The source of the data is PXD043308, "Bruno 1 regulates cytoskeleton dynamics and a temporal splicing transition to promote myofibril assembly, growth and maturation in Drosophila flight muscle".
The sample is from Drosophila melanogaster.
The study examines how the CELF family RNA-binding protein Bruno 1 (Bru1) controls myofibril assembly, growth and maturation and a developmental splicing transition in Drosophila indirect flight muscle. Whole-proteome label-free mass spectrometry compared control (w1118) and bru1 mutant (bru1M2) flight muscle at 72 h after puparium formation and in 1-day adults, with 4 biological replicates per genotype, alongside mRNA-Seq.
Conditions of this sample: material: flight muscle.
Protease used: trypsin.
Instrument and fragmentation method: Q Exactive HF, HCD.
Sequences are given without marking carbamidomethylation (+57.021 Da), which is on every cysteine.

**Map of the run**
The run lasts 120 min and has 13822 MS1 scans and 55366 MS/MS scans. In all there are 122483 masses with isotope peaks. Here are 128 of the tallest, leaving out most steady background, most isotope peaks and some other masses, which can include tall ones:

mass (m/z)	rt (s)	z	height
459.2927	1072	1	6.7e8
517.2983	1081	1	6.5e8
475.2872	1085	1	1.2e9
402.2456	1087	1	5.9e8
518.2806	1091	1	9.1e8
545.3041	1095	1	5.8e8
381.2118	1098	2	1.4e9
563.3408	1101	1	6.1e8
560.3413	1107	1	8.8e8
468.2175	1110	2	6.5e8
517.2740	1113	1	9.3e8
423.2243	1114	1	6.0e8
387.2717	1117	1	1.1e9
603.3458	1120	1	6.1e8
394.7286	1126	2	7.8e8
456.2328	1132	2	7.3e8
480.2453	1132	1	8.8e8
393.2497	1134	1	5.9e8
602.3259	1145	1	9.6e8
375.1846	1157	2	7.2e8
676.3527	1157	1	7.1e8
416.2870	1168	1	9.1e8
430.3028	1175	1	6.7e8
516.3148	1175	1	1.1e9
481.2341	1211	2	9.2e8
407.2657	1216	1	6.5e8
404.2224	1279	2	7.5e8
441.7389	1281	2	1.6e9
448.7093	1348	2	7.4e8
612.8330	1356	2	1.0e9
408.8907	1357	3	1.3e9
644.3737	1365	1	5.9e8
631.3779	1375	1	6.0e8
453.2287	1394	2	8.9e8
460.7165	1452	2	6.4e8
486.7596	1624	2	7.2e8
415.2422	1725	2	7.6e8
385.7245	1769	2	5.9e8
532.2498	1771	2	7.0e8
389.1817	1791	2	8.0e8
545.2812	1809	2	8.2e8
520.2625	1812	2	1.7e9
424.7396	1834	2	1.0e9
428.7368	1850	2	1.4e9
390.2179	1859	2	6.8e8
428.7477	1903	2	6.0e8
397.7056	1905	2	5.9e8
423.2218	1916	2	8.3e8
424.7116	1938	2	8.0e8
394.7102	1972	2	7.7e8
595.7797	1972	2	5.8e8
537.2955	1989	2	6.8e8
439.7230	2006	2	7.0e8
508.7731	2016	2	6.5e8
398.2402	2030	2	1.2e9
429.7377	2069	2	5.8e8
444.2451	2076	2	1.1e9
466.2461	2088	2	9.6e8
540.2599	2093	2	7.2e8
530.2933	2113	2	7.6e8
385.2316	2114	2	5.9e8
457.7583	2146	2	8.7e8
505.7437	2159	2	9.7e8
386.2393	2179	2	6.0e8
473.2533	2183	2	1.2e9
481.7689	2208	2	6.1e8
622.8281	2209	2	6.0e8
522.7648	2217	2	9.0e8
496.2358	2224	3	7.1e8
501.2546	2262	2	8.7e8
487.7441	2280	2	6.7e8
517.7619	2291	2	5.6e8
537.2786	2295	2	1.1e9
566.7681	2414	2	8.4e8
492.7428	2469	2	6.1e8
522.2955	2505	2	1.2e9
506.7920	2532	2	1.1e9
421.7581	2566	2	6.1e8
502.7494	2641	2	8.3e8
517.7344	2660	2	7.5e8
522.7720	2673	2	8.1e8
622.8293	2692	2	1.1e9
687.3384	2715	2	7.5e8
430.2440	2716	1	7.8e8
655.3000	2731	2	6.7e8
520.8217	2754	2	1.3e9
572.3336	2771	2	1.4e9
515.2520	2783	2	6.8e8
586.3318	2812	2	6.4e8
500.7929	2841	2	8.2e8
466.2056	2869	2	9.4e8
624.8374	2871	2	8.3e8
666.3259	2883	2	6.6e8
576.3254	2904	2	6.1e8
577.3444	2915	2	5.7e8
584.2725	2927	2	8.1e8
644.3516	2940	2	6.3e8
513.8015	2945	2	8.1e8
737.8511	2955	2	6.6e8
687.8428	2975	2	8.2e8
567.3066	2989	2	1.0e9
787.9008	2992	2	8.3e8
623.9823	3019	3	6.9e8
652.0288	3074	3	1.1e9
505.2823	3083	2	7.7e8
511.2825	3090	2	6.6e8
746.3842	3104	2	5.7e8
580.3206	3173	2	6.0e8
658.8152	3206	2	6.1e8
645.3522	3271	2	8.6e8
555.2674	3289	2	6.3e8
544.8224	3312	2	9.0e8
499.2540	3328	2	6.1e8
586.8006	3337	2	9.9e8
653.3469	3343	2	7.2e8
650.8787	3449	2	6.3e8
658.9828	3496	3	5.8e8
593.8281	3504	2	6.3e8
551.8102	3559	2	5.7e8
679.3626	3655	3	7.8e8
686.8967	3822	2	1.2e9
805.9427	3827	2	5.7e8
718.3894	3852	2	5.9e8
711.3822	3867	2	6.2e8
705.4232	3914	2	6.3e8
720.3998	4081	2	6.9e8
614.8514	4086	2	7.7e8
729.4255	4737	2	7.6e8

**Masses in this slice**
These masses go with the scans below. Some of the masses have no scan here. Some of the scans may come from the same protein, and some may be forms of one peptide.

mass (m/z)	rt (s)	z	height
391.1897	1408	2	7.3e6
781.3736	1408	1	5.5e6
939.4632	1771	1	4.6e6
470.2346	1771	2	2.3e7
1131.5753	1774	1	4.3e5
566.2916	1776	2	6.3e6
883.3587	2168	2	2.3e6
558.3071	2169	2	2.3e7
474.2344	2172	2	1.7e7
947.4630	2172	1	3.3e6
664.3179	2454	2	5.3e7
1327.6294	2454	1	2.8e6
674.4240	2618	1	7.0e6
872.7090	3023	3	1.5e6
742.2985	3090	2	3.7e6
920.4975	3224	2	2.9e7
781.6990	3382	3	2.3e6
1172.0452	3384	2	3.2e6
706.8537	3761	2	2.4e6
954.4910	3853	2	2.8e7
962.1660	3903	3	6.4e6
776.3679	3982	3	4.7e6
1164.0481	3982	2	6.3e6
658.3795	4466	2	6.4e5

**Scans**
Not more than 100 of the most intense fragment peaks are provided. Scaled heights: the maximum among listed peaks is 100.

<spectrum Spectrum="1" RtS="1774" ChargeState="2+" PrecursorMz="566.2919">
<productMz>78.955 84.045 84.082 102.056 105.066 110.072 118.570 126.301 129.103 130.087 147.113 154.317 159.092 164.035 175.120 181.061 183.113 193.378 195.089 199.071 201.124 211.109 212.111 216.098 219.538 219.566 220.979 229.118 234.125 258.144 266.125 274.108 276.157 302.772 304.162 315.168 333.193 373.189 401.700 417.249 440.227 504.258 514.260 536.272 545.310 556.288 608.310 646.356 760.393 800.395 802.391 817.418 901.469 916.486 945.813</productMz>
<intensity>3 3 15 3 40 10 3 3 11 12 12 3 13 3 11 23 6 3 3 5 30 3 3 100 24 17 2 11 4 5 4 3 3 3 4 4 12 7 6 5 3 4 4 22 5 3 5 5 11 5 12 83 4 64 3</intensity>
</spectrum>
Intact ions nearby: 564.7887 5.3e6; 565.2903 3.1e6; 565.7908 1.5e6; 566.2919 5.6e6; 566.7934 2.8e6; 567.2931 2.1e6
Putative peptide: SQVGNTQIER
P(correct): 99%
Not ruled out: -
From: PDZ and LIM domain protein Zasp (Zasp52, A1ZA47)
Peaks accounted for: 216.098 -> b2; 817.418 -> y7; 916.486 -> y8; 175.120 -> y1; 760.393 -> y6; 199.071 -> b2-NH3; 545.310 -> y4; 417.249 -> y3; 646.356 -> y5; 800.395 -> y7-NH3; 304.162 -> y2; 315.168 -> b3; 514.260 -> y9-NH3++; 102.056 -> immonium E; 84.045 -> immonium E-H2O

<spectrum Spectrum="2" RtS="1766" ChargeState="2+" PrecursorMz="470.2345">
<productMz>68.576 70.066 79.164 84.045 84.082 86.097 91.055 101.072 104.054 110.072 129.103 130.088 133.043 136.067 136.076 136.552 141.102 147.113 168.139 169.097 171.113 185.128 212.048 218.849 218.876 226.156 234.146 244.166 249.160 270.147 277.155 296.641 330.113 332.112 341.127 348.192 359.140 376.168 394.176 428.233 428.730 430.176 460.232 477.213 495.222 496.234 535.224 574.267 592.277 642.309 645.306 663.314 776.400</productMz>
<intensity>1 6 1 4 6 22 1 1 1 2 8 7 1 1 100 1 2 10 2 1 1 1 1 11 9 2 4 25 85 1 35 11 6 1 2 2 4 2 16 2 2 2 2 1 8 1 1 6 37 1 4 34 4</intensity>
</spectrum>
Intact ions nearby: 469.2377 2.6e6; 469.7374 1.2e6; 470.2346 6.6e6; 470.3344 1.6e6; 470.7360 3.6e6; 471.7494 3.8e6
Putative peptide: YLAPTCSK
P(correct): 99%
Not ruled out: -
From: PDZ and LIM domain protein Zasp (Zasp52, A1ZA47)
Peaks accounted for: 136.076 -> immonium Y; 249.160 -> a2; 592.277 -> y5; 277.155 -> b2; 663.314 -> y6; 86.097 -> immonium L/I; 394.176 -> y3; 296.641 -> y5++; 147.113 -> y1; 129.103 -> y1-H2O; 495.222 -> y4; 130.088 -> y1-NH3; 70.066 -> immonium P; 84.082 -> immonium K-NH3; 574.267 -> y5-H2O; 234.146 -> y2; 776.400 -> y7; 645.306 -> y6-H2O; 359.140 -> int(PTC); 348.192 -> b3; 341.127 -> int(PTC-H2O); 430.176 -> int(APTC); 376.168 -> y3-H2O; 141.102 -> int(AP-CO); 270.147 -> int(APT); 477.213 -> y4-H2O; 169.097 -> int(AP); 185.128 -> int(LA); 133.043 -> immonium C(cam)

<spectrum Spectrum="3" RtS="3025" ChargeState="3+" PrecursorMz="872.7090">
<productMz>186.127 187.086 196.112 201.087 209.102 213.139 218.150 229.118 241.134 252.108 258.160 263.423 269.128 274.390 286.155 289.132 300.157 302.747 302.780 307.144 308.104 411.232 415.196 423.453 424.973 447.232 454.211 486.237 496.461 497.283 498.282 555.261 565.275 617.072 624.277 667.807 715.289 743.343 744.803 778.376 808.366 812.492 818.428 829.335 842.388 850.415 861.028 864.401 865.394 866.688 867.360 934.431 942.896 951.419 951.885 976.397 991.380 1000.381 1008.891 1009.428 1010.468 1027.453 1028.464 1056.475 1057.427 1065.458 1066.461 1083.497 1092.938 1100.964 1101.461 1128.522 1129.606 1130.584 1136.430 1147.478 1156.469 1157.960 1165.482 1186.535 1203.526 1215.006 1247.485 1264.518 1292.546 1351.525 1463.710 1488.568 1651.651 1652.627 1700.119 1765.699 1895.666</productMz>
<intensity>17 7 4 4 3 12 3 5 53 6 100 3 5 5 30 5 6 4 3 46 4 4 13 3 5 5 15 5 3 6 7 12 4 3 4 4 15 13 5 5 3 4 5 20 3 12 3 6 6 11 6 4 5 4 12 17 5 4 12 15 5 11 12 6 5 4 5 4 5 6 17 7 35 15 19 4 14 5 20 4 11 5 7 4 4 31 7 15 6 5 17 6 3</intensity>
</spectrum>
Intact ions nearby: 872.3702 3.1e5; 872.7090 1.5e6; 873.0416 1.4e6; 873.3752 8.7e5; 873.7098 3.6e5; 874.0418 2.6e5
Putative peptide: WVEALNHNYHSQCFNCTFCK isolated at M+1
P(correct): 99%
Not ruled out: -
From: PDZ and LIM domain protein Zasp (Zasp52, A1ZA47)
Peaks accounted for: 258.160 -> a2; 307.144 -> y2; 1351.525 -> y10; 286.155 -> b2; 829.335 -> y6; 1165.482 -> y18++; 1136.430 -> y8; 1101.461 -> y17++ iso1; 976.397 -> y7; 1488.568 -> y11; 454.211 -> y3; 715.289 -> y5; 1156.469 -> y18-H2O++; 415.196 -> b3; 555.261 -> y4; 1008.891 -> y15++; 850.415 -> b7; 951.885 -> y14++; 866.688 -> prec-NH3+++; 1247.485 -> y9-NH3; 1100.964 -> y17++; 252.108 -> int(NH); 1651.651 -> y12; 1765.699 -> y13; 300.157 -> int(VEA); 269.128 -> y4-H2O++; 229.118 -> int(VE); 744.803 -> y11++; 1215.006 -> y19++; 486.237 -> b4; 289.132 -> y2-H2O; 1000.381 -> y15-NH3++; 201.087 -> int(EA); 1065.458 -> y16++; 624.277 -> b10-NH3++; 308.104 -> int(CF); 667.807 -> b11-NH3++

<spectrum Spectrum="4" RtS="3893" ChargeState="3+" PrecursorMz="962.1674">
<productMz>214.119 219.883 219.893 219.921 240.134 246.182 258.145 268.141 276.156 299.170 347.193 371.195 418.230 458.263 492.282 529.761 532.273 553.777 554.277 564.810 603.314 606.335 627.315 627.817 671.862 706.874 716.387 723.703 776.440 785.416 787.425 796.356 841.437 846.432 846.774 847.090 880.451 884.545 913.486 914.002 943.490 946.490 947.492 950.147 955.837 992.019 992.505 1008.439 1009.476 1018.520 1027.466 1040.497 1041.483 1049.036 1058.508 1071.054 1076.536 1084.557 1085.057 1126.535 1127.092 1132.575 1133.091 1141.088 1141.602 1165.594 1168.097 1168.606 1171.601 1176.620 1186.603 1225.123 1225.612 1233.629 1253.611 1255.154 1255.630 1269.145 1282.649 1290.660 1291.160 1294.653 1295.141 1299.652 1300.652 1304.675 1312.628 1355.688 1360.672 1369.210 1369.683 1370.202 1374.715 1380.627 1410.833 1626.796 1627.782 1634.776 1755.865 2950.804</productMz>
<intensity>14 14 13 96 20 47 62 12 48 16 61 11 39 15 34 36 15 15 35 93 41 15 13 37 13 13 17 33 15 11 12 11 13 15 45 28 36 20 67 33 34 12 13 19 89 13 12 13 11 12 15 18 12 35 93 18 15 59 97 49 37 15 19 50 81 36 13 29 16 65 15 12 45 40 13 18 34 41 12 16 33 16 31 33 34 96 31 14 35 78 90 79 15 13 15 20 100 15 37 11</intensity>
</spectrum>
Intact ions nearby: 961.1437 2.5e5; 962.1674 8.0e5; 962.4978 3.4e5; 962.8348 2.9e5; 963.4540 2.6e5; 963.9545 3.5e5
Putative peptide: unidentified

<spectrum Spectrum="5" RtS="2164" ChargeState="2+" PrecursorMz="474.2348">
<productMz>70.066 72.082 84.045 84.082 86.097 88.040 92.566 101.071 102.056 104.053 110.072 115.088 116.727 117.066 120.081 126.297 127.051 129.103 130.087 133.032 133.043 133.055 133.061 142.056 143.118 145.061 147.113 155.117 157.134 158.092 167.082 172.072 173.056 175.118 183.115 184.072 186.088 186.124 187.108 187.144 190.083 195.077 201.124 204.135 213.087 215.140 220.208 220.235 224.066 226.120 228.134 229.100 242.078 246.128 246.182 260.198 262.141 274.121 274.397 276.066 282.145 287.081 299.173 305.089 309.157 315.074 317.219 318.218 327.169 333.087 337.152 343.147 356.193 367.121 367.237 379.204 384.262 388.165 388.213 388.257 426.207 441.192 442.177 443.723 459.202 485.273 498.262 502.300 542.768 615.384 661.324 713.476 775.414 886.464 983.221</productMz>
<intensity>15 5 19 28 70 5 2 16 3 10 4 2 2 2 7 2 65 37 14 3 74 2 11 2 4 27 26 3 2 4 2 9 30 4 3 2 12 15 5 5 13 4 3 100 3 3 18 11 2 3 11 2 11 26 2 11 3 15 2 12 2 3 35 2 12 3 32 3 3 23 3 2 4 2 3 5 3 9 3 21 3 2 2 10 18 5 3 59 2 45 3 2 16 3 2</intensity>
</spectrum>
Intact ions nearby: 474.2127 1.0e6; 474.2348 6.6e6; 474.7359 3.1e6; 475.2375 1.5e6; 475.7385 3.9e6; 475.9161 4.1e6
Putative peptide: GDCLNAIGK
P(correct): 99%
Not ruled out: -
From: PDZ and LIM domain protein Zasp (Zasp52, A1ZA47)
Peaks accounted for: 204.135 -> y2; 133.043 -> immonium C(cam); 86.097 -> immonium L/I; 502.300 -> y5; 615.384 -> y6; 129.103 -> y1-H2O; 299.173 -> int(LNA); 317.219 -> y3; 173.056 -> b2; 84.082 -> immonium K-NH3; 145.061 -> a2; 147.113 -> y1; 246.128 -> int(CL-CO); 333.087 -> b3; 388.257 -> y4; 459.202 -> int(CLNA); 775.414 -> y7; 274.121 -> int(CL); 186.124 -> y2-H2O; 130.087 -> y1-NH3; 276.066 -> int(DC); 186.088 -> int(NA); 228.134 -> int(LN); 388.165 -> int(CLN); 187.108 -> y2-NH3; 88.040 -> immonium D; 485.273 -> y5-NH3; 356.193 -> int(NAIG); 158.092 -> int(NA-CO); 315.074 -> b3-H2O; 388.213 -> y7++; 305.089 -> a3

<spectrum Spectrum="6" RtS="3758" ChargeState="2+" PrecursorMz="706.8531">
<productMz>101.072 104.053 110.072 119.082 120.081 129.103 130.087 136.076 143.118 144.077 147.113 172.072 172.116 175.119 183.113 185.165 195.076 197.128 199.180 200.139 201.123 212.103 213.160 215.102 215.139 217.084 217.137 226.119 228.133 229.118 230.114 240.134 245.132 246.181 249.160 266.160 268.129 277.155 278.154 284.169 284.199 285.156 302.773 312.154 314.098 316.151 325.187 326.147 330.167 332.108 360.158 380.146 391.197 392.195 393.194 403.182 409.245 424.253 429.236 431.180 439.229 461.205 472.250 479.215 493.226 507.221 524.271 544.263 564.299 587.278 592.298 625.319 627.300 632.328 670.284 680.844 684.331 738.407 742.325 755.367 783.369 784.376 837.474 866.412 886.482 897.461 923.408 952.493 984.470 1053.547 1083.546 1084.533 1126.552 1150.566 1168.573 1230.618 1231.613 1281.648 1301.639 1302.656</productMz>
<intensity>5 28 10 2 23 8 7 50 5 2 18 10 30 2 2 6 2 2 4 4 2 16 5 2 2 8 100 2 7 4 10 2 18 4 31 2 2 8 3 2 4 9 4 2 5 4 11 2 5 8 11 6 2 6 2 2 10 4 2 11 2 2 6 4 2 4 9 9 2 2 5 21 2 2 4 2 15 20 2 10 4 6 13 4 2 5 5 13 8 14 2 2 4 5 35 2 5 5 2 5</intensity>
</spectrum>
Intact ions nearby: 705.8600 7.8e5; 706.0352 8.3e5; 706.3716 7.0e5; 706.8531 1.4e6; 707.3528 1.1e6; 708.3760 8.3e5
Putative peptide: MLDTDVITDYVK
P(correct): 99%
Not ruled out: -
From: Proteasome subunit alpha type-7-1 (Prosalpha4, P22769)
Peaks accounted for: 217.137 -> a2; 136.076 -> immonium Y; 1168.573 -> y10; 104.053 -> immonium M; 625.319 -> y5; 738.407 -> y6; 245.132 -> b2; 147.113 -> y1; 1053.547 -> y9; 837.474 -> y7; 952.493 -> y8; 360.158 -> b3; 431.180 -> int(DTDV); 409.245 -> y3; 524.271 -> y4; 332.108 -> int(DTD); 129.103 -> y1-H2O; 130.087 -> y1-NH3; 185.165 -> int(VI-CO); 380.146 -> int(TDY); 1281.648 -> y11; 213.160 -> int(VI); 330.167 -> int(LDT); 1150.566 -> y10-H2O; 314.098 -> int(DTD-H2O); 316.151 -> int(TDV); 229.118 -> int(LD); 246.181 -> y2; 479.215 -> int(TDYV); 201.123 -> int(LD-CO); 312.154 -> int(LDT-H2O); 429.236 -> int(TDVI); 632.328 -> y11-H2O++; 197.128 -> int(IT-H2O); 215.102 -> int(DV); 215.139 -> int(IT); 493.226 -> int(ITDY); 461.205 -> b4
Looks chimeric with: YINPNLVAFVTQAPDSTHK (3+), giving 277.155 -> b2; 391.197 -> b3; 472.250 -> y4; 587.278 -> y5; 684.331 -> y6; 755.367 -> y7; 984.470 -> y9; 1083.546 -> y10; 1230.618 -> y11

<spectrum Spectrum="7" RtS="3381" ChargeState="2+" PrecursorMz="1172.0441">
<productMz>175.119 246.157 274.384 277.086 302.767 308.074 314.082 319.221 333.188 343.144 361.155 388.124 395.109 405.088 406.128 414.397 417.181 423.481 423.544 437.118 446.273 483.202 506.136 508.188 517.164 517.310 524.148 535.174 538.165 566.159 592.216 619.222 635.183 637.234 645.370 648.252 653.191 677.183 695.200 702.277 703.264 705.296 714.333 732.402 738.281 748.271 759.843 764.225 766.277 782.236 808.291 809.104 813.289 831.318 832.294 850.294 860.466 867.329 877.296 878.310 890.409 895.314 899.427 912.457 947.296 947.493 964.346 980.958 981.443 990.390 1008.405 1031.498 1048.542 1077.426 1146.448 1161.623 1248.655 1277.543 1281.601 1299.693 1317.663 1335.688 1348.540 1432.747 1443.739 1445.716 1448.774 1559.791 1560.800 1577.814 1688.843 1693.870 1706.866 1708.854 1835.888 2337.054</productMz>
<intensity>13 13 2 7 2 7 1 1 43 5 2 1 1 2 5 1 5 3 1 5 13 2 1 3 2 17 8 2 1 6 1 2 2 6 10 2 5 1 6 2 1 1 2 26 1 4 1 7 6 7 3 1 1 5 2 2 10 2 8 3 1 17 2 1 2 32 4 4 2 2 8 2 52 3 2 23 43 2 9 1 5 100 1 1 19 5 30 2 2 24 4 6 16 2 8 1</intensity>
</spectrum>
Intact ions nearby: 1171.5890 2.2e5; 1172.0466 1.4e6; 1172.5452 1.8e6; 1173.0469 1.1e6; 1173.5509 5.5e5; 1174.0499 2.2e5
Putative peptide: LSCM[+15.9949]EEEISSLTSQSQAISAR
P(correct): 99%
Not ruled out: -
From: PDZ and LIM domain protein Zasp (Zasp52, A1ZA47)
Peaks accounted for: 1335.688 -> y13; 1048.542 -> y10; 333.188 -> y3; 1248.655 -> y12; 947.493 -> y9; 1448.774 -> y14; 732.402 -> y7; 1577.814 -> y15; 1161.623 -> y11; 517.310 -> y5; 895.314 -> b7; 1706.866 -> y16; 175.119 -> y1; 446.273 -> y4; 246.157 -> y2; 860.466 -> y8; 645.370 -> y6; 524.148 -> int(SCM[+15.9949]E); 1008.405 -> b8; 1835.888 -> y17; 277.086 -> int(M[+15.9949]E); 308.074 -> int(CM[+15.9949]); 766.277 -> b6; 637.234 -> b5; 566.159 -> int(CM[+15.9949]EE); 343.144 -> b3-H2O; 406.128 -> int(M[+15.9949]EE); 831.318 -> b7-CH4SO; 437.118 -> int(CM[+15.9949]E); 748.271 -> b6-H2O; 1688.843 -> y16-H2O; 508.188 -> b4; 1077.426 -> b9-H2O; 867.329 -> a7; 535.174 -> int(M[+15.9949]EEE); 619.222 -> b5-H2O; 1560.800 -> y15-NH3; 702.277 -> b6-CH4SO; 990.390 -> b8-H2O; 361.155 -> b3; 1277.543 -> b11-H2O; 395.109 -> int(SCM[+15.9949]); 738.281 -> a6

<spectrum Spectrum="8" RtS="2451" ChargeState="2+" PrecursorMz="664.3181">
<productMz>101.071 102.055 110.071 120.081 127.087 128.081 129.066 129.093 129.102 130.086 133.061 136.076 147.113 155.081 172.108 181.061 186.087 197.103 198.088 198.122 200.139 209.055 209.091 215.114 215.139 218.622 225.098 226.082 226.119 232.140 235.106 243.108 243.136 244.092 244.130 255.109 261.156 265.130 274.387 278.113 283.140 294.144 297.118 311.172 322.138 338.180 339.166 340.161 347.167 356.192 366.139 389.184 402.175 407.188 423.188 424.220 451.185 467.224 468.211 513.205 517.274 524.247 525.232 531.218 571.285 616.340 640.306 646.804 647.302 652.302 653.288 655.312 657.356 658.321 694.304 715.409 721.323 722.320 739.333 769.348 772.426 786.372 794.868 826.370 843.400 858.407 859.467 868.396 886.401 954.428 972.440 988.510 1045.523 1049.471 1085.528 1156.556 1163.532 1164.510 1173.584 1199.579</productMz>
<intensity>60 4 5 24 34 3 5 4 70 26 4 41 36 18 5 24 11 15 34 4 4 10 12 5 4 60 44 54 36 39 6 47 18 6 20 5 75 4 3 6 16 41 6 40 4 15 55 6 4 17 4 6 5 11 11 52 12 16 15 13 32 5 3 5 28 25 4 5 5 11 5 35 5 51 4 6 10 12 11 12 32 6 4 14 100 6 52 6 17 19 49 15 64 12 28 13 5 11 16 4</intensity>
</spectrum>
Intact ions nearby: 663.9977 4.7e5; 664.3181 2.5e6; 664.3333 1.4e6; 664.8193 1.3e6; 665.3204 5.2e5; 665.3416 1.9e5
Putative peptide: QNLEGQSFYNK
P(correct): 99%
Not ruled out: -
From: PDZ and LIM domain protein Zasp (Zasp52, A1ZA47)
Peaks accounted for: 843.400 -> y7; 261.156 -> y2; 129.102 -> y1-H2O; 101.071 -> a1; 339.166 -> b3-NH3; 226.082 -> b2-NH3; 424.220 -> y3; 658.321 -> y5; 972.440 -> y8; 243.108 -> b2; 225.098 -> b2-H2O; 136.076 -> immonium Y; 147.113 -> y1; 655.312 -> prec-H2O++; 1085.528 -> y9; 571.285 -> y4; 130.086 -> y1-NH3; 120.081 -> immonium F; 244.130 -> y2-NH3; 954.428 -> y8-H2O; 243.136 -> int(LE); 356.192 -> b3; 886.401 -> b8-H2O; 467.224 -> b4-H2O; 468.211 -> b4-NH3; 338.180 -> b3-H2O; 826.370 -> y7-NH3; 769.348 -> y6-NH3; 1049.471 -> b9-H2O; 186.087 -> int(GQ); 652.302 -> b6-H2O; 1164.510 -> b10-NH3; 739.333 -> b7-H2O; 407.188 -> y3-NH3; 278.113 -> int(YN); 235.106 -> int(SF); 786.372 -> y6; 215.114 -> a2; 524.247 -> b5-H2O; 653.288 -> b6-NH3; 102.055 -> immonium E; 1199.579 -> y10; 215.139 -> int(LE-CO); 640.306 -> y5-H2O; 525.232 -> b5-NH3
Looks chimeric with: GPQGESGVVGLDGR (2+), giving 155.081 -> b2; 232.140 -> y2; 283.140 -> b3; 340.161 -> b4; 347.167 -> y3; 517.274 -> y5; 616.340 -> y6; 715.409 -> y7; 772.426 -> y8; 859.467 -> y9; 988.510 -> y10; 1045.523 -> y11; 1173.584 -> y12

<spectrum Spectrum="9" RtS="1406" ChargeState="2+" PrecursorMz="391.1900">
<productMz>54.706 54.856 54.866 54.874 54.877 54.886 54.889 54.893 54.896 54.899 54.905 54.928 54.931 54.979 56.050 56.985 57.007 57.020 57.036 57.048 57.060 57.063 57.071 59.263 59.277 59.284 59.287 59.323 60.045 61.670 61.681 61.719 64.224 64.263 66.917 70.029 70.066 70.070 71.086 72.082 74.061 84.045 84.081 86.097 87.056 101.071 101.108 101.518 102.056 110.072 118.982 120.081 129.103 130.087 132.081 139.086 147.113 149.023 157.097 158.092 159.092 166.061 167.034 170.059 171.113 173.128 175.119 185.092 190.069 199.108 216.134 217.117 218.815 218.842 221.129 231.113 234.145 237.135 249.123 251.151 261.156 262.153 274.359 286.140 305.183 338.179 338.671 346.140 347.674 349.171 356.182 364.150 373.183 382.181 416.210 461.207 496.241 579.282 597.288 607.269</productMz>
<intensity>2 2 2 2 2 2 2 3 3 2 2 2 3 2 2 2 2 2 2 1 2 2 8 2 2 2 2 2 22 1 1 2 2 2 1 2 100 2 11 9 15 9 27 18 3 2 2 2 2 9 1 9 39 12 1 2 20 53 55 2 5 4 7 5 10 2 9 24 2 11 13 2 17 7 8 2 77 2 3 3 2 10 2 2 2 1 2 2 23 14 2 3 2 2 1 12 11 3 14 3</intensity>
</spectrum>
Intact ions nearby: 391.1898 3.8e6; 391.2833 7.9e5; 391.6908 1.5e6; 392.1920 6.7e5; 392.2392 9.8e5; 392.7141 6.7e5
Putative peptide: SPTFDSK
P(correct): 99%
Not ruled out: -
From: PDZ and LIM domain protein Zasp (Zasp52, A1ZA47)
Peaks accounted for: 70.066 -> immonium P; 234.145 -> y2; 157.097 -> a2; 129.103 -> y1-H2O; 84.081 -> immonium K-NH3; 185.092 -> b2; 347.674 -> y6++; 60.045 -> a1; 147.113 -> y1; 74.061 -> immonium T; 597.288 -> y5; 349.171 -> y3; 216.134 -> y2-H2O; 461.207 -> int(PTFD); 130.087 -> y1-NH3; 496.241 -> y4; 199.108 -> int(PT); 171.113 -> int(PT-CO); 120.081 -> immonium F; 221.129 -> int(TF-CO); 249.123 -> int(TF); 364.150 -> int(TFD); 579.282 -> y5-H2O; 101.108 -> immonium K; 338.671 -> y6-H2O++; 286.140 -> b3; 231.113 -> int(TF-H2O); 346.140 -> int(TFD-H2O); 217.117 -> y2-NH3; 382.181 -> prec-H2O++

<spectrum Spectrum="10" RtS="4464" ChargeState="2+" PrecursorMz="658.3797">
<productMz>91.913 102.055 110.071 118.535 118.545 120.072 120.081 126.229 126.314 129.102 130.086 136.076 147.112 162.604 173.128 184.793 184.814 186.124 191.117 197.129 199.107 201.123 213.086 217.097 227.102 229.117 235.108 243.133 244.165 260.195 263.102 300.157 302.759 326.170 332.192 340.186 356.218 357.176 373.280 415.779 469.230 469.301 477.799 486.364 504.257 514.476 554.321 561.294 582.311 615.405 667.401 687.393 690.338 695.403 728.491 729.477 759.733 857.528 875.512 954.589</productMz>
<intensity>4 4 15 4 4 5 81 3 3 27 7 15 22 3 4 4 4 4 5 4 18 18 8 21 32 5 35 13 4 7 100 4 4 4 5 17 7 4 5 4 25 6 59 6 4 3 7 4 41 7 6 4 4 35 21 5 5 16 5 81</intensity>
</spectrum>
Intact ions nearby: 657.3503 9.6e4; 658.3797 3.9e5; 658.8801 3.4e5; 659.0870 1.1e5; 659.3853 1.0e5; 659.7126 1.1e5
Putative peptide: FDVPEIELIIK
P(correct): 99%
Not ruled out: -
From: Chloride intracellular channel Clic (Clic, Q9VY78)
Peaks accounted for: 263.102 -> b2; 954.589 -> y8; 120.081 -> immonium F; 477.799 -> y8++; 582.311 -> int(PEIEL); 235.108 -> a2; 227.102 -> int(PE); 129.102 -> y1-H2O; 469.230 -> int(PEIE); 147.112 -> y1; 728.491 -> y6; 199.107 -> int(PE-CO); 340.186 -> int(PEI); 857.528 -> y7; 243.133 -> int(EI); 260.195 -> y2; 356.218 -> int(IEL); 130.086 -> y1-NH3; 615.405 -> y5; 469.301 -> int(IELI); 486.364 -> y4; 373.280 -> y3; 326.170 -> int(VPE); 102.055 -> immonium E; 197.129 -> int(VP)

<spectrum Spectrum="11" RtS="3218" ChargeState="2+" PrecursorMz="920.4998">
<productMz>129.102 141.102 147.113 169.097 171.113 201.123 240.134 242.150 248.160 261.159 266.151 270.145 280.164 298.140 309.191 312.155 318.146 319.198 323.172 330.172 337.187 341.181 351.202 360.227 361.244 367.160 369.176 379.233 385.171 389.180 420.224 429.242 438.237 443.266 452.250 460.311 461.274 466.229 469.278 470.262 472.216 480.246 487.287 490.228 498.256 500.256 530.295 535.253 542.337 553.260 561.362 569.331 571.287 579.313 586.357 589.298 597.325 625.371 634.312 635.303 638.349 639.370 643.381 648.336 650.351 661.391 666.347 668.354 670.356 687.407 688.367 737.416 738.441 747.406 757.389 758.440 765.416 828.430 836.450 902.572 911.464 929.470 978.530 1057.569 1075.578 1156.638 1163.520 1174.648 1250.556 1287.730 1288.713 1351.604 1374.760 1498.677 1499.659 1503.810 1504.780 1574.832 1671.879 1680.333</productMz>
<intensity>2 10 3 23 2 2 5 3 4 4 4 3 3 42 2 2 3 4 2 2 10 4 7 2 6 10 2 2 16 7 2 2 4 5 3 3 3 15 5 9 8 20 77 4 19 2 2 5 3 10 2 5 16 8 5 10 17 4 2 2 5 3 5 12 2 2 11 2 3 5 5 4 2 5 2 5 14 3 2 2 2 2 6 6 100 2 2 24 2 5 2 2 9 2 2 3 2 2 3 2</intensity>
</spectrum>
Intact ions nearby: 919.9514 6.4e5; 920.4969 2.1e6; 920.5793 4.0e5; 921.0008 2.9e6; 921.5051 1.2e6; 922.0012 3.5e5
Putative peptide: PAPAESIVPGYATVPAATK
P(correct): 99%
Not ruled out: -
From: PDZ and LIM domain protein Zasp (Zasp52, A1ZA47)
Peaks accounted for: 1075.578 -> y11; 487.287 -> y5; 298.140 -> int(PAE); 1174.648 -> y12; 169.097 -> b2; 498.256 -> int(PAESI); 597.325 -> int(PAESIV); 385.171 -> int(PAES); 466.229 -> b5; 765.416 -> b8; 648.336 -> b7-H2O; 666.347 -> b7; 589.298 -> int(PGYATV); 553.260 -> b6; 141.102 -> a2; 337.187 -> b4; 470.262 -> y5-NH3; 1374.760 -> y14; 579.313 -> y12-NH3++; 389.180 -> int(PGYA); 978.530 -> y10; 1057.569 -> y11-H2O; 638.349 -> a7; 569.331 -> y6-NH3; 240.134 -> int(APA); 687.407 -> y7; 586.357 -> y6; 758.440 -> y8; 535.253 -> b6-H2O; 469.278 -> y5-H2O; 747.406 -> b8-H2O; 1287.730 -> y13; 248.160 -> y2; 737.416 -> a8; 341.181 -> int(PAAT); 266.151 -> b3; 438.237 -> a5; 490.228 -> int(PGYAT); 319.198 -> y3; 318.146 -> int(PGY); 147.113 -> y1; 1503.810 -> y15; 452.250 -> y9-H2O++; 1671.879 -> y17; 129.102 -> y1-H2O; 201.123 -> int(SI); 1574.832 -> y16; 369.176 -> int(APAE); 309.191 -> a4; 836.450 -> y17++; 1156.638 -> y12-H2O

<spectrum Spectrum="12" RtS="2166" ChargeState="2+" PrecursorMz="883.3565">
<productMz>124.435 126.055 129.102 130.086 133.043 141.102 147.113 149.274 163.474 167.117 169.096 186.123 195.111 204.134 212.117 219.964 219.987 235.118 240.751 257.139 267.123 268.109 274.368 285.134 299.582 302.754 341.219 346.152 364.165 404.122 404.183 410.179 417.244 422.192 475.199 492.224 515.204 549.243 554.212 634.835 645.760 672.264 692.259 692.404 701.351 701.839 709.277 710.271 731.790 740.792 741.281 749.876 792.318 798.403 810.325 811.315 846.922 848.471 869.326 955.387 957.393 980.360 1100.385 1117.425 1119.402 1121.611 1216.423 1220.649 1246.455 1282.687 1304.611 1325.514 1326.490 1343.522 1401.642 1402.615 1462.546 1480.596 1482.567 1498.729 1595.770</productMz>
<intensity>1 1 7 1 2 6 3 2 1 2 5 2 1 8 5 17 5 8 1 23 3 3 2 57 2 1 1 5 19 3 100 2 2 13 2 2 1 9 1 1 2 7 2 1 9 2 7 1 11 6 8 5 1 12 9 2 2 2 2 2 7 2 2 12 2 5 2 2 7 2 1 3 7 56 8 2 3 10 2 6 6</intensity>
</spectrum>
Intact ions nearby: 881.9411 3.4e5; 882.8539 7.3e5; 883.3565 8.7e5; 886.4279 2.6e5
Putative peptide: HFHPECFTCGQCGK isolated at M+1
P(correct): 99%
Not ruled out: -
From: PDZ and LIM domain protein Zasp (Zasp52, A1ZA47)
Peaks accounted for: 404.183 -> b3-H2O; 285.134 -> b2; 1343.522 -> y11; 257.139 -> a2; 364.165 -> y3; 422.192 -> b3; 1117.425 -> y9; 731.790 -> y12-H2O++; 1480.596 -> y12; 810.325 -> y7; 549.243 -> y5; 204.134 -> y2; 235.118 -> int(HP); 1246.455 -> y10; 709.277 -> y6; 129.102 -> y1-H2O; 1326.490 -> y11-NH3; 672.264 -> y11++; 957.393 -> y8; 740.792 -> y12++; 346.152 -> y3-H2O; 147.113 -> y1; 1462.546 -> y12-H2O; 1325.514 -> y11-H2O; 267.123 -> b2-H2O; 492.224 -> y4; 133.043 -> immonium C(cam); 955.387 -> b7; 186.123 -> y2-H2O; 692.259 -> y6-NH3; 1100.385 -> y9-NH3; 475.199 -> y4-NH3; 130.086 -> y1-NH3; 792.318 -> y7-H2O

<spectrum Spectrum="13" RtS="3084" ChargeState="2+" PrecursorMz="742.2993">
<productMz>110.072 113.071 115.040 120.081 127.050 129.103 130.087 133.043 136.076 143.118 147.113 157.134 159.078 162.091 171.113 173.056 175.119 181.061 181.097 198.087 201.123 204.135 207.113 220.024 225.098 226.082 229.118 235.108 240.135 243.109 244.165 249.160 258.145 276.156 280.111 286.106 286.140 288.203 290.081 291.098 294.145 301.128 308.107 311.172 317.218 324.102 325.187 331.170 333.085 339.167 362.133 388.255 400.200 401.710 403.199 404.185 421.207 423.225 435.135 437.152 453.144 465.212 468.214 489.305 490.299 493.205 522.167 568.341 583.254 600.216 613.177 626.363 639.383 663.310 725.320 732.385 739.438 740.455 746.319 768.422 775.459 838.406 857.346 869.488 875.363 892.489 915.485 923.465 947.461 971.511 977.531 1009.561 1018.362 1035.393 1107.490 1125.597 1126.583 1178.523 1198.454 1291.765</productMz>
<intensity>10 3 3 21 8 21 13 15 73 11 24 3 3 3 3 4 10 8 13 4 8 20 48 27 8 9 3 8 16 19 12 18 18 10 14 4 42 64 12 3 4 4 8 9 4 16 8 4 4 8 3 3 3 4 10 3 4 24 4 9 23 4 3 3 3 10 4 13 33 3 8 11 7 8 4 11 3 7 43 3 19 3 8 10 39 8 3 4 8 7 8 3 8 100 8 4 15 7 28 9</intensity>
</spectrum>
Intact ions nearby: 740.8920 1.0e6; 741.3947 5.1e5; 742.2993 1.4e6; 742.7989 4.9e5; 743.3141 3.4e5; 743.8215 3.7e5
Putative peptide: GDLYCEYCFEK
P(correct): 99%
Not ruled out: -
From: PDZ and LIM domain protein Zasp (Zasp52, A1ZA47)
Peaks accounted for: 1035.393 -> y7; 136.076 -> immonium Y; 746.319 -> y5; 286.140 -> b3; 875.363 -> y6; 583.254 -> y4; 1198.454 -> y8; 423.225 -> y3; 147.113 -> y1; 453.144 -> int(YCE); 129.103 -> y1-H2O; 120.081 -> immonium F; 258.145 -> a3; 133.043 -> immonium C(cam); 130.087 -> y1-NH3; 276.156 -> y2; 437.152 -> int(CFE); 1018.362 -> y7-NH3; 613.177 -> int(CEYC); 857.346 -> y6-H2O; 173.056 -> b2; 435.135 -> int(YCE-H2O); 600.216 -> int(EYCF)
Looks chimeric with: QNIEQEIHTAIGK (2+), giving 204.135 -> y2; 243.109 -> b2; 317.218 -> y3; 388.255 -> y4; 489.305 -> y5; 626.363 -> y6; 1125.597 -> y10

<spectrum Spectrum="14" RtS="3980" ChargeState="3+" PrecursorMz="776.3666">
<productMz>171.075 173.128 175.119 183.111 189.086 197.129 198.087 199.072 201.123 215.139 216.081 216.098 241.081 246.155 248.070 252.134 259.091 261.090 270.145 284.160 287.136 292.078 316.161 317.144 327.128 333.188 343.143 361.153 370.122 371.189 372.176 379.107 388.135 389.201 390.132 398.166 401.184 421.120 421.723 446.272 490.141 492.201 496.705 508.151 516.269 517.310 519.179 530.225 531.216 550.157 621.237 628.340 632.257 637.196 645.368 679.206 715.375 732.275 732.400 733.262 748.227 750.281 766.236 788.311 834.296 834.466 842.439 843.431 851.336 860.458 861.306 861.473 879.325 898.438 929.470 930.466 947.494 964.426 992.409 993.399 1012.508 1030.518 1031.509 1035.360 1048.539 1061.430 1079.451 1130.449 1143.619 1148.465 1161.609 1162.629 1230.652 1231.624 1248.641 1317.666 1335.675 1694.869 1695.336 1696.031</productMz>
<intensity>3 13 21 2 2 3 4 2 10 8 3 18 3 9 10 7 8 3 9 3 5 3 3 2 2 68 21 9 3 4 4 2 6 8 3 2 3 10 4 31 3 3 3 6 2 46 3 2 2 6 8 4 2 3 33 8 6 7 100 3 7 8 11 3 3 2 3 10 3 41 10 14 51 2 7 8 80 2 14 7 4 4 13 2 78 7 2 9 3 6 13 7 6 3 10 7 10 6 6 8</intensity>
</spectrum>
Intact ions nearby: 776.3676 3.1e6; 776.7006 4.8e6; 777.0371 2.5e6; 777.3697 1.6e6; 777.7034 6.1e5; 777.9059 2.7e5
Against scan 7, the neutral mass is about 16.00 Da lighter. Shared peaks include scan 7's y6, y7, y8, y9, y10, y11, y12 and y13. Moved by the same mass: that scan's b4 to 492.201, b5 to 621.237, b6 to 750.281, b7 to 879.325, b8 to 992.409.
Putative peptide: LSCMEEEISSLTSQSQAISAR
P(correct): 99%
Not ruled out: -
From: PDZ and LIM domain protein Zasp (Zasp52, A1ZA47)
Peaks accounted for: 732.400 -> y7; 947.494 -> y9; 1048.539 -> y10; 333.188 -> y3; 879.325 -> b7; 517.310 -> y5; 860.458 -> y8; 645.368 -> y6; 446.272 -> y4; 175.119 -> y1; 343.143 -> b3-H2O; 216.098 -> int(SQ); 992.409 -> b8; 1161.609 -> y11; 1031.509 -> y10-NH3; 173.128 -> a2; 201.123 -> b2; 843.431 -> y8-NH3; 861.306 -> b7-H2O; 1248.641 -> y12; 248.070 -> int(SC); 1335.675 -> y13; 421.120 -> int(CME); 246.155 -> y2; 361.153 -> b3; 621.237 -> b5; 259.091 -> int(EE); 930.466 -> y9-NH3; 215.139 -> int(LT); 750.281 -> b6; 389.201 -> int(SSLT); 1317.666 -> y13-H2O; 1061.430 -> b9-H2O; 929.470 -> y9-H2O; 732.275 -> b6-H2O; 715.375 -> y7-NH3; 388.135 -> int(EEE); 1148.465 -> b10-H2O; 508.151 -> int(SCME); 1230.652 -> y12-H2O; 287.136 -> int(SQA); 198.087 -> int(SQ-H2O); 628.340 -> y6-NH3; 372.176 -> int(EEI); 421.723 -> y8-H2O++; 1030.518 -> y10-H2O; 842.439 -> y8-H2O; 292.078 -> int(CM); 370.122 -> int(EEE-H2O); 197.129 -> int(LT-H2O); 492.201 -> b4; 1143.619 -> y11-H2O; 241.081 -> int(EE-H2O); 390.132 -> int(MEE); 1231.624 -> y12-NH3; 261.090 -> int(ME); 316.161 -> y3-NH3; 171.075 -> int(TS-H2O); 519.179 -> int(MEEE); 189.086 -> int(TS); 183.111 -> b2-H2O; 1079.451 -> b9; 317.144 -> int(TSQ)

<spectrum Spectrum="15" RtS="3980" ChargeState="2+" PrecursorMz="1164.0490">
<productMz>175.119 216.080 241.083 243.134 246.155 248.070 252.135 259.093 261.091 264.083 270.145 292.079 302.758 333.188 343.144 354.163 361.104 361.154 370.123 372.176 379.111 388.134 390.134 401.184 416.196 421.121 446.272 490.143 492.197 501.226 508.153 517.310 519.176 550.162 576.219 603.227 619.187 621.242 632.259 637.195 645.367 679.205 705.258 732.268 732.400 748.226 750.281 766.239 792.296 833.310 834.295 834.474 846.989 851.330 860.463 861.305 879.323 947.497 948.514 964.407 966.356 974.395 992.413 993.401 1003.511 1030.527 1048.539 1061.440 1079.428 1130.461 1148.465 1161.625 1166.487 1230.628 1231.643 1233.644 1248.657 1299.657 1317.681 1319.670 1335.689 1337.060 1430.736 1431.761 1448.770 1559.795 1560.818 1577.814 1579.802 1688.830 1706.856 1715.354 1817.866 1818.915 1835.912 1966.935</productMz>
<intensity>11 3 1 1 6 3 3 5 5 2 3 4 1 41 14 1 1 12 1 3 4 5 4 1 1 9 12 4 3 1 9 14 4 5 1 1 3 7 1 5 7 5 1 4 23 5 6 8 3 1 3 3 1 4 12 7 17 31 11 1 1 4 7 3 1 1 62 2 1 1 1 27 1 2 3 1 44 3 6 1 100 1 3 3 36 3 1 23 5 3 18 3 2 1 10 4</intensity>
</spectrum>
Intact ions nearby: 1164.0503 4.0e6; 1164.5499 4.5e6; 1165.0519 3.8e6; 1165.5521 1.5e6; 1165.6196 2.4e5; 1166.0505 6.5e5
Same neutral mass as scan 14, in a different charge state and at about the same time. Recurring here: scan 14's y6, y7, y8, y9, y10, y11, y12 and y13.
Putative peptide: LSCMEEEISSLTSQSQAISAR
P(correct): 99%
Not ruled out: -
From: PDZ and LIM domain protein Zasp (Zasp52, A1ZA47)
Peaks accounted for: 1335.689 -> y13; 1048.539 -> y10; 1248.657 -> y12; 333.188 -> y3; 1448.770 -> y14; 947.497 -> y9; 1161.625 -> y11; 1577.814 -> y15; 732.400 -> y7; 1706.856 -> y16; 879.323 -> b7; 517.310 -> y5; 343.144 -> b3-H2O; 860.463 -> y8; 446.272 -> y4; 361.154 -> b3; 175.119 -> y1; 1835.912 -> y17; 421.121 -> int(CME); 508.153 -> int(SCME); 861.305 -> b7-H2O; 621.242 -> b5; 992.413 -> b8; 645.367 -> y6; 750.281 -> b6; 1317.681 -> y13-H2O; 246.155 -> y2; 261.091 -> int(ME); 550.162 -> int(CMEE); 388.134 -> int(EEE); 259.093 -> int(EE); 292.079 -> int(CM); 519.176 -> int(MEEE); 732.268 -> b6-H2O; 390.134 -> int(MEE); 974.395 -> b8-H2O; 851.330 -> a7; 1966.935 -> y18; 379.111 -> int(SCM); 248.070 -> int(SC); 492.197 -> b4; 1559.795 -> y15-H2O; 372.176 -> int(EEI); 1688.830 -> y16-H2O; 1061.440 -> b9-H2O; 264.083 -> int(CM-CO); 1148.465 -> b10-H2O; 603.227 -> b5-H2O; 241.083 -> int(EE-H2O); 243.134 -> int(EI); 370.123 -> int(EEE-H2O); 964.407 -> a8; 1030.527 -> y10-H2O

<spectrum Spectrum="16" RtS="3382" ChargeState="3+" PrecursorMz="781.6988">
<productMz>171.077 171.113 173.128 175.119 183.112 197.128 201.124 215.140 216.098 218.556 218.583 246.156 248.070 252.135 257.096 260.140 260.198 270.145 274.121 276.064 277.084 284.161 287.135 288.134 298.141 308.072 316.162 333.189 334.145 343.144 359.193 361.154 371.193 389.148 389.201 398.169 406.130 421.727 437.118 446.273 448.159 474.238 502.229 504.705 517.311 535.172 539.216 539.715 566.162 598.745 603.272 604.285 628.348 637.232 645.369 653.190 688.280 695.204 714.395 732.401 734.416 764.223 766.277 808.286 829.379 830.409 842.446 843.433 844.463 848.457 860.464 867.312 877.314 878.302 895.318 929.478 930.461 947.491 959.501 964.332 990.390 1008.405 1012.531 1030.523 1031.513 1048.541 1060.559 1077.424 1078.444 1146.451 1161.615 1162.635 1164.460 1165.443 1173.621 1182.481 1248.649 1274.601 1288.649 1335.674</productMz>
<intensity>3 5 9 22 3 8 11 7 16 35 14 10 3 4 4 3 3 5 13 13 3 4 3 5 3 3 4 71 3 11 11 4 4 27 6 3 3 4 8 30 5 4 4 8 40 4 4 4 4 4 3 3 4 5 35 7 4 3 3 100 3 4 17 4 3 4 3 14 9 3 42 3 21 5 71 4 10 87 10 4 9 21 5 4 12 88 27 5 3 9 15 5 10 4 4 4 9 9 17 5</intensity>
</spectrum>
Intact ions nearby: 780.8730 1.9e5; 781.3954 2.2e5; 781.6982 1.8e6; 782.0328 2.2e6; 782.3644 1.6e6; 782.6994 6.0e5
The same neutral mass as scan 7, in a different charge state and at about the same time. Shared peaks include scan 7's y5, y6, y7, y8, y9, y10, y11 and y12.
Putative peptide: LSCM[+15.9949]EEEISSLTSQSQAISAR
P(correct): 99%
Not ruled out: -
From: PDZ and LIM domain protein Zasp (Zasp52, A1ZA47)
Peaks accounted for: 732.401 -> y7; 1048.541 -> y10; 947.491 -> y9; 895.318 -> b7; 333.189 -> y3; 860.464 -> y8; 517.311 -> y5; 645.369 -> y6; 446.273 -> y4; 175.119 -> y1; 1008.405 -> b8; 877.314 -> b7-H2O; 766.277 -> b6; 216.098 -> int(SQ); 1161.615 -> y11; 843.433 -> y8-NH3; 1031.513 -> y10-NH3; 343.144 -> b3-H2O; 201.124 -> b2; 1164.460 -> b10-H2O; 930.461 -> y9-NH3; 246.156 -> y2; 990.390 -> b8-H2O; 1248.649 -> y12; 173.128 -> a2; 197.128 -> int(LT-H2O); 437.118 -> int(CM[+15.9949]E); 215.140 -> int(LT); 389.201 -> int(SSLT); 1077.424 -> b9-H2O; 637.232 -> b5; 421.727 -> y8-H2O++; 535.172 -> int(M[+15.9949]EEE); 628.348 -> y6-NH3; 929.478 -> y9-H2O; 361.154 -> b3; 1030.523 -> y10-H2O; 316.162 -> y3-NH3; 566.162 -> int(CM[+15.9949]EE); 406.130 -> int(M[+15.9949]EE); 308.072 -> int(CM[+15.9949]); 287.135 -> int(SQA); 842.446 -> y8-H2O; 183.112 -> b2-H2O; 714.395 -> y7-H2O; 248.070 -> int(SC); 277.084 -> int(M[+15.9949]E)

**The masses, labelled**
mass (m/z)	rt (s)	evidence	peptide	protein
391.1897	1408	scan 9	SPTFDSK	Zasp52
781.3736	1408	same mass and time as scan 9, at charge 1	SPTFDSK	Zasp52
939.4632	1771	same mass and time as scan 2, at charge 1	YLAPTCSK	Zasp52
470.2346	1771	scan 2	YLAPTCSK	Zasp52
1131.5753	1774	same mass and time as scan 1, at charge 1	SQVGNTQIER	Zasp52
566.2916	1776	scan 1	SQVGNTQIER	Zasp52
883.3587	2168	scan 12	HFHPECFTCGQCGK isolated at M+1	Zasp52
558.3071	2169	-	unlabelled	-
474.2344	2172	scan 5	GDCLNAIGK	Zasp52
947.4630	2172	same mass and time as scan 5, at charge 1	GDCLNAIGK	Zasp52
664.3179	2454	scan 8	QNLEGQSFYNK	Zasp52
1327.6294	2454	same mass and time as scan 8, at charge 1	QNLEGQSFYNK	Zasp52
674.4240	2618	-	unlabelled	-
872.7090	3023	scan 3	WVEALNHNYHSQCFNCTFCK isolated at M+1	Zasp52
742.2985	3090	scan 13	GDLYCEYCFEK	Zasp52
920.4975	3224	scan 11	PAPAESIVPGYATVPAATK	Zasp52
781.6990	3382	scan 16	LSCM[+15.9949]EEEISSLTSQSQAISAR	Zasp52
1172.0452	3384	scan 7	LSCM[+15.9949]EEEISSLTSQSQAISAR	Zasp52
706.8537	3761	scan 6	MLDTDVITDYVK	Prosalpha4
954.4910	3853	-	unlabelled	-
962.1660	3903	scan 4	unlabelled	-
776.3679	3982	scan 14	LSCMEEEISSLTSQSQAISAR	Zasp52
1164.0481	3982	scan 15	LSCMEEEISSLTSQSQAISAR	Zasp52
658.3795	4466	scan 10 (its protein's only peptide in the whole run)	FDVPEIELIIK	Clic (rests on one peptide)

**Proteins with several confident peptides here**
- Scans 1, 2, 3, 5, 7, 8, 9, 11, 12, 13, 14, 15 and 16: 10 peptides of PDZ and LIM domain protein Zasp (Zasp52, A1ZA47). These scans cover residues 1667-1676, 1748-1768, 1782-1788, 1793-1811, 2065-2083, 2090-2112 and 2153-2183 of its 2194 residues.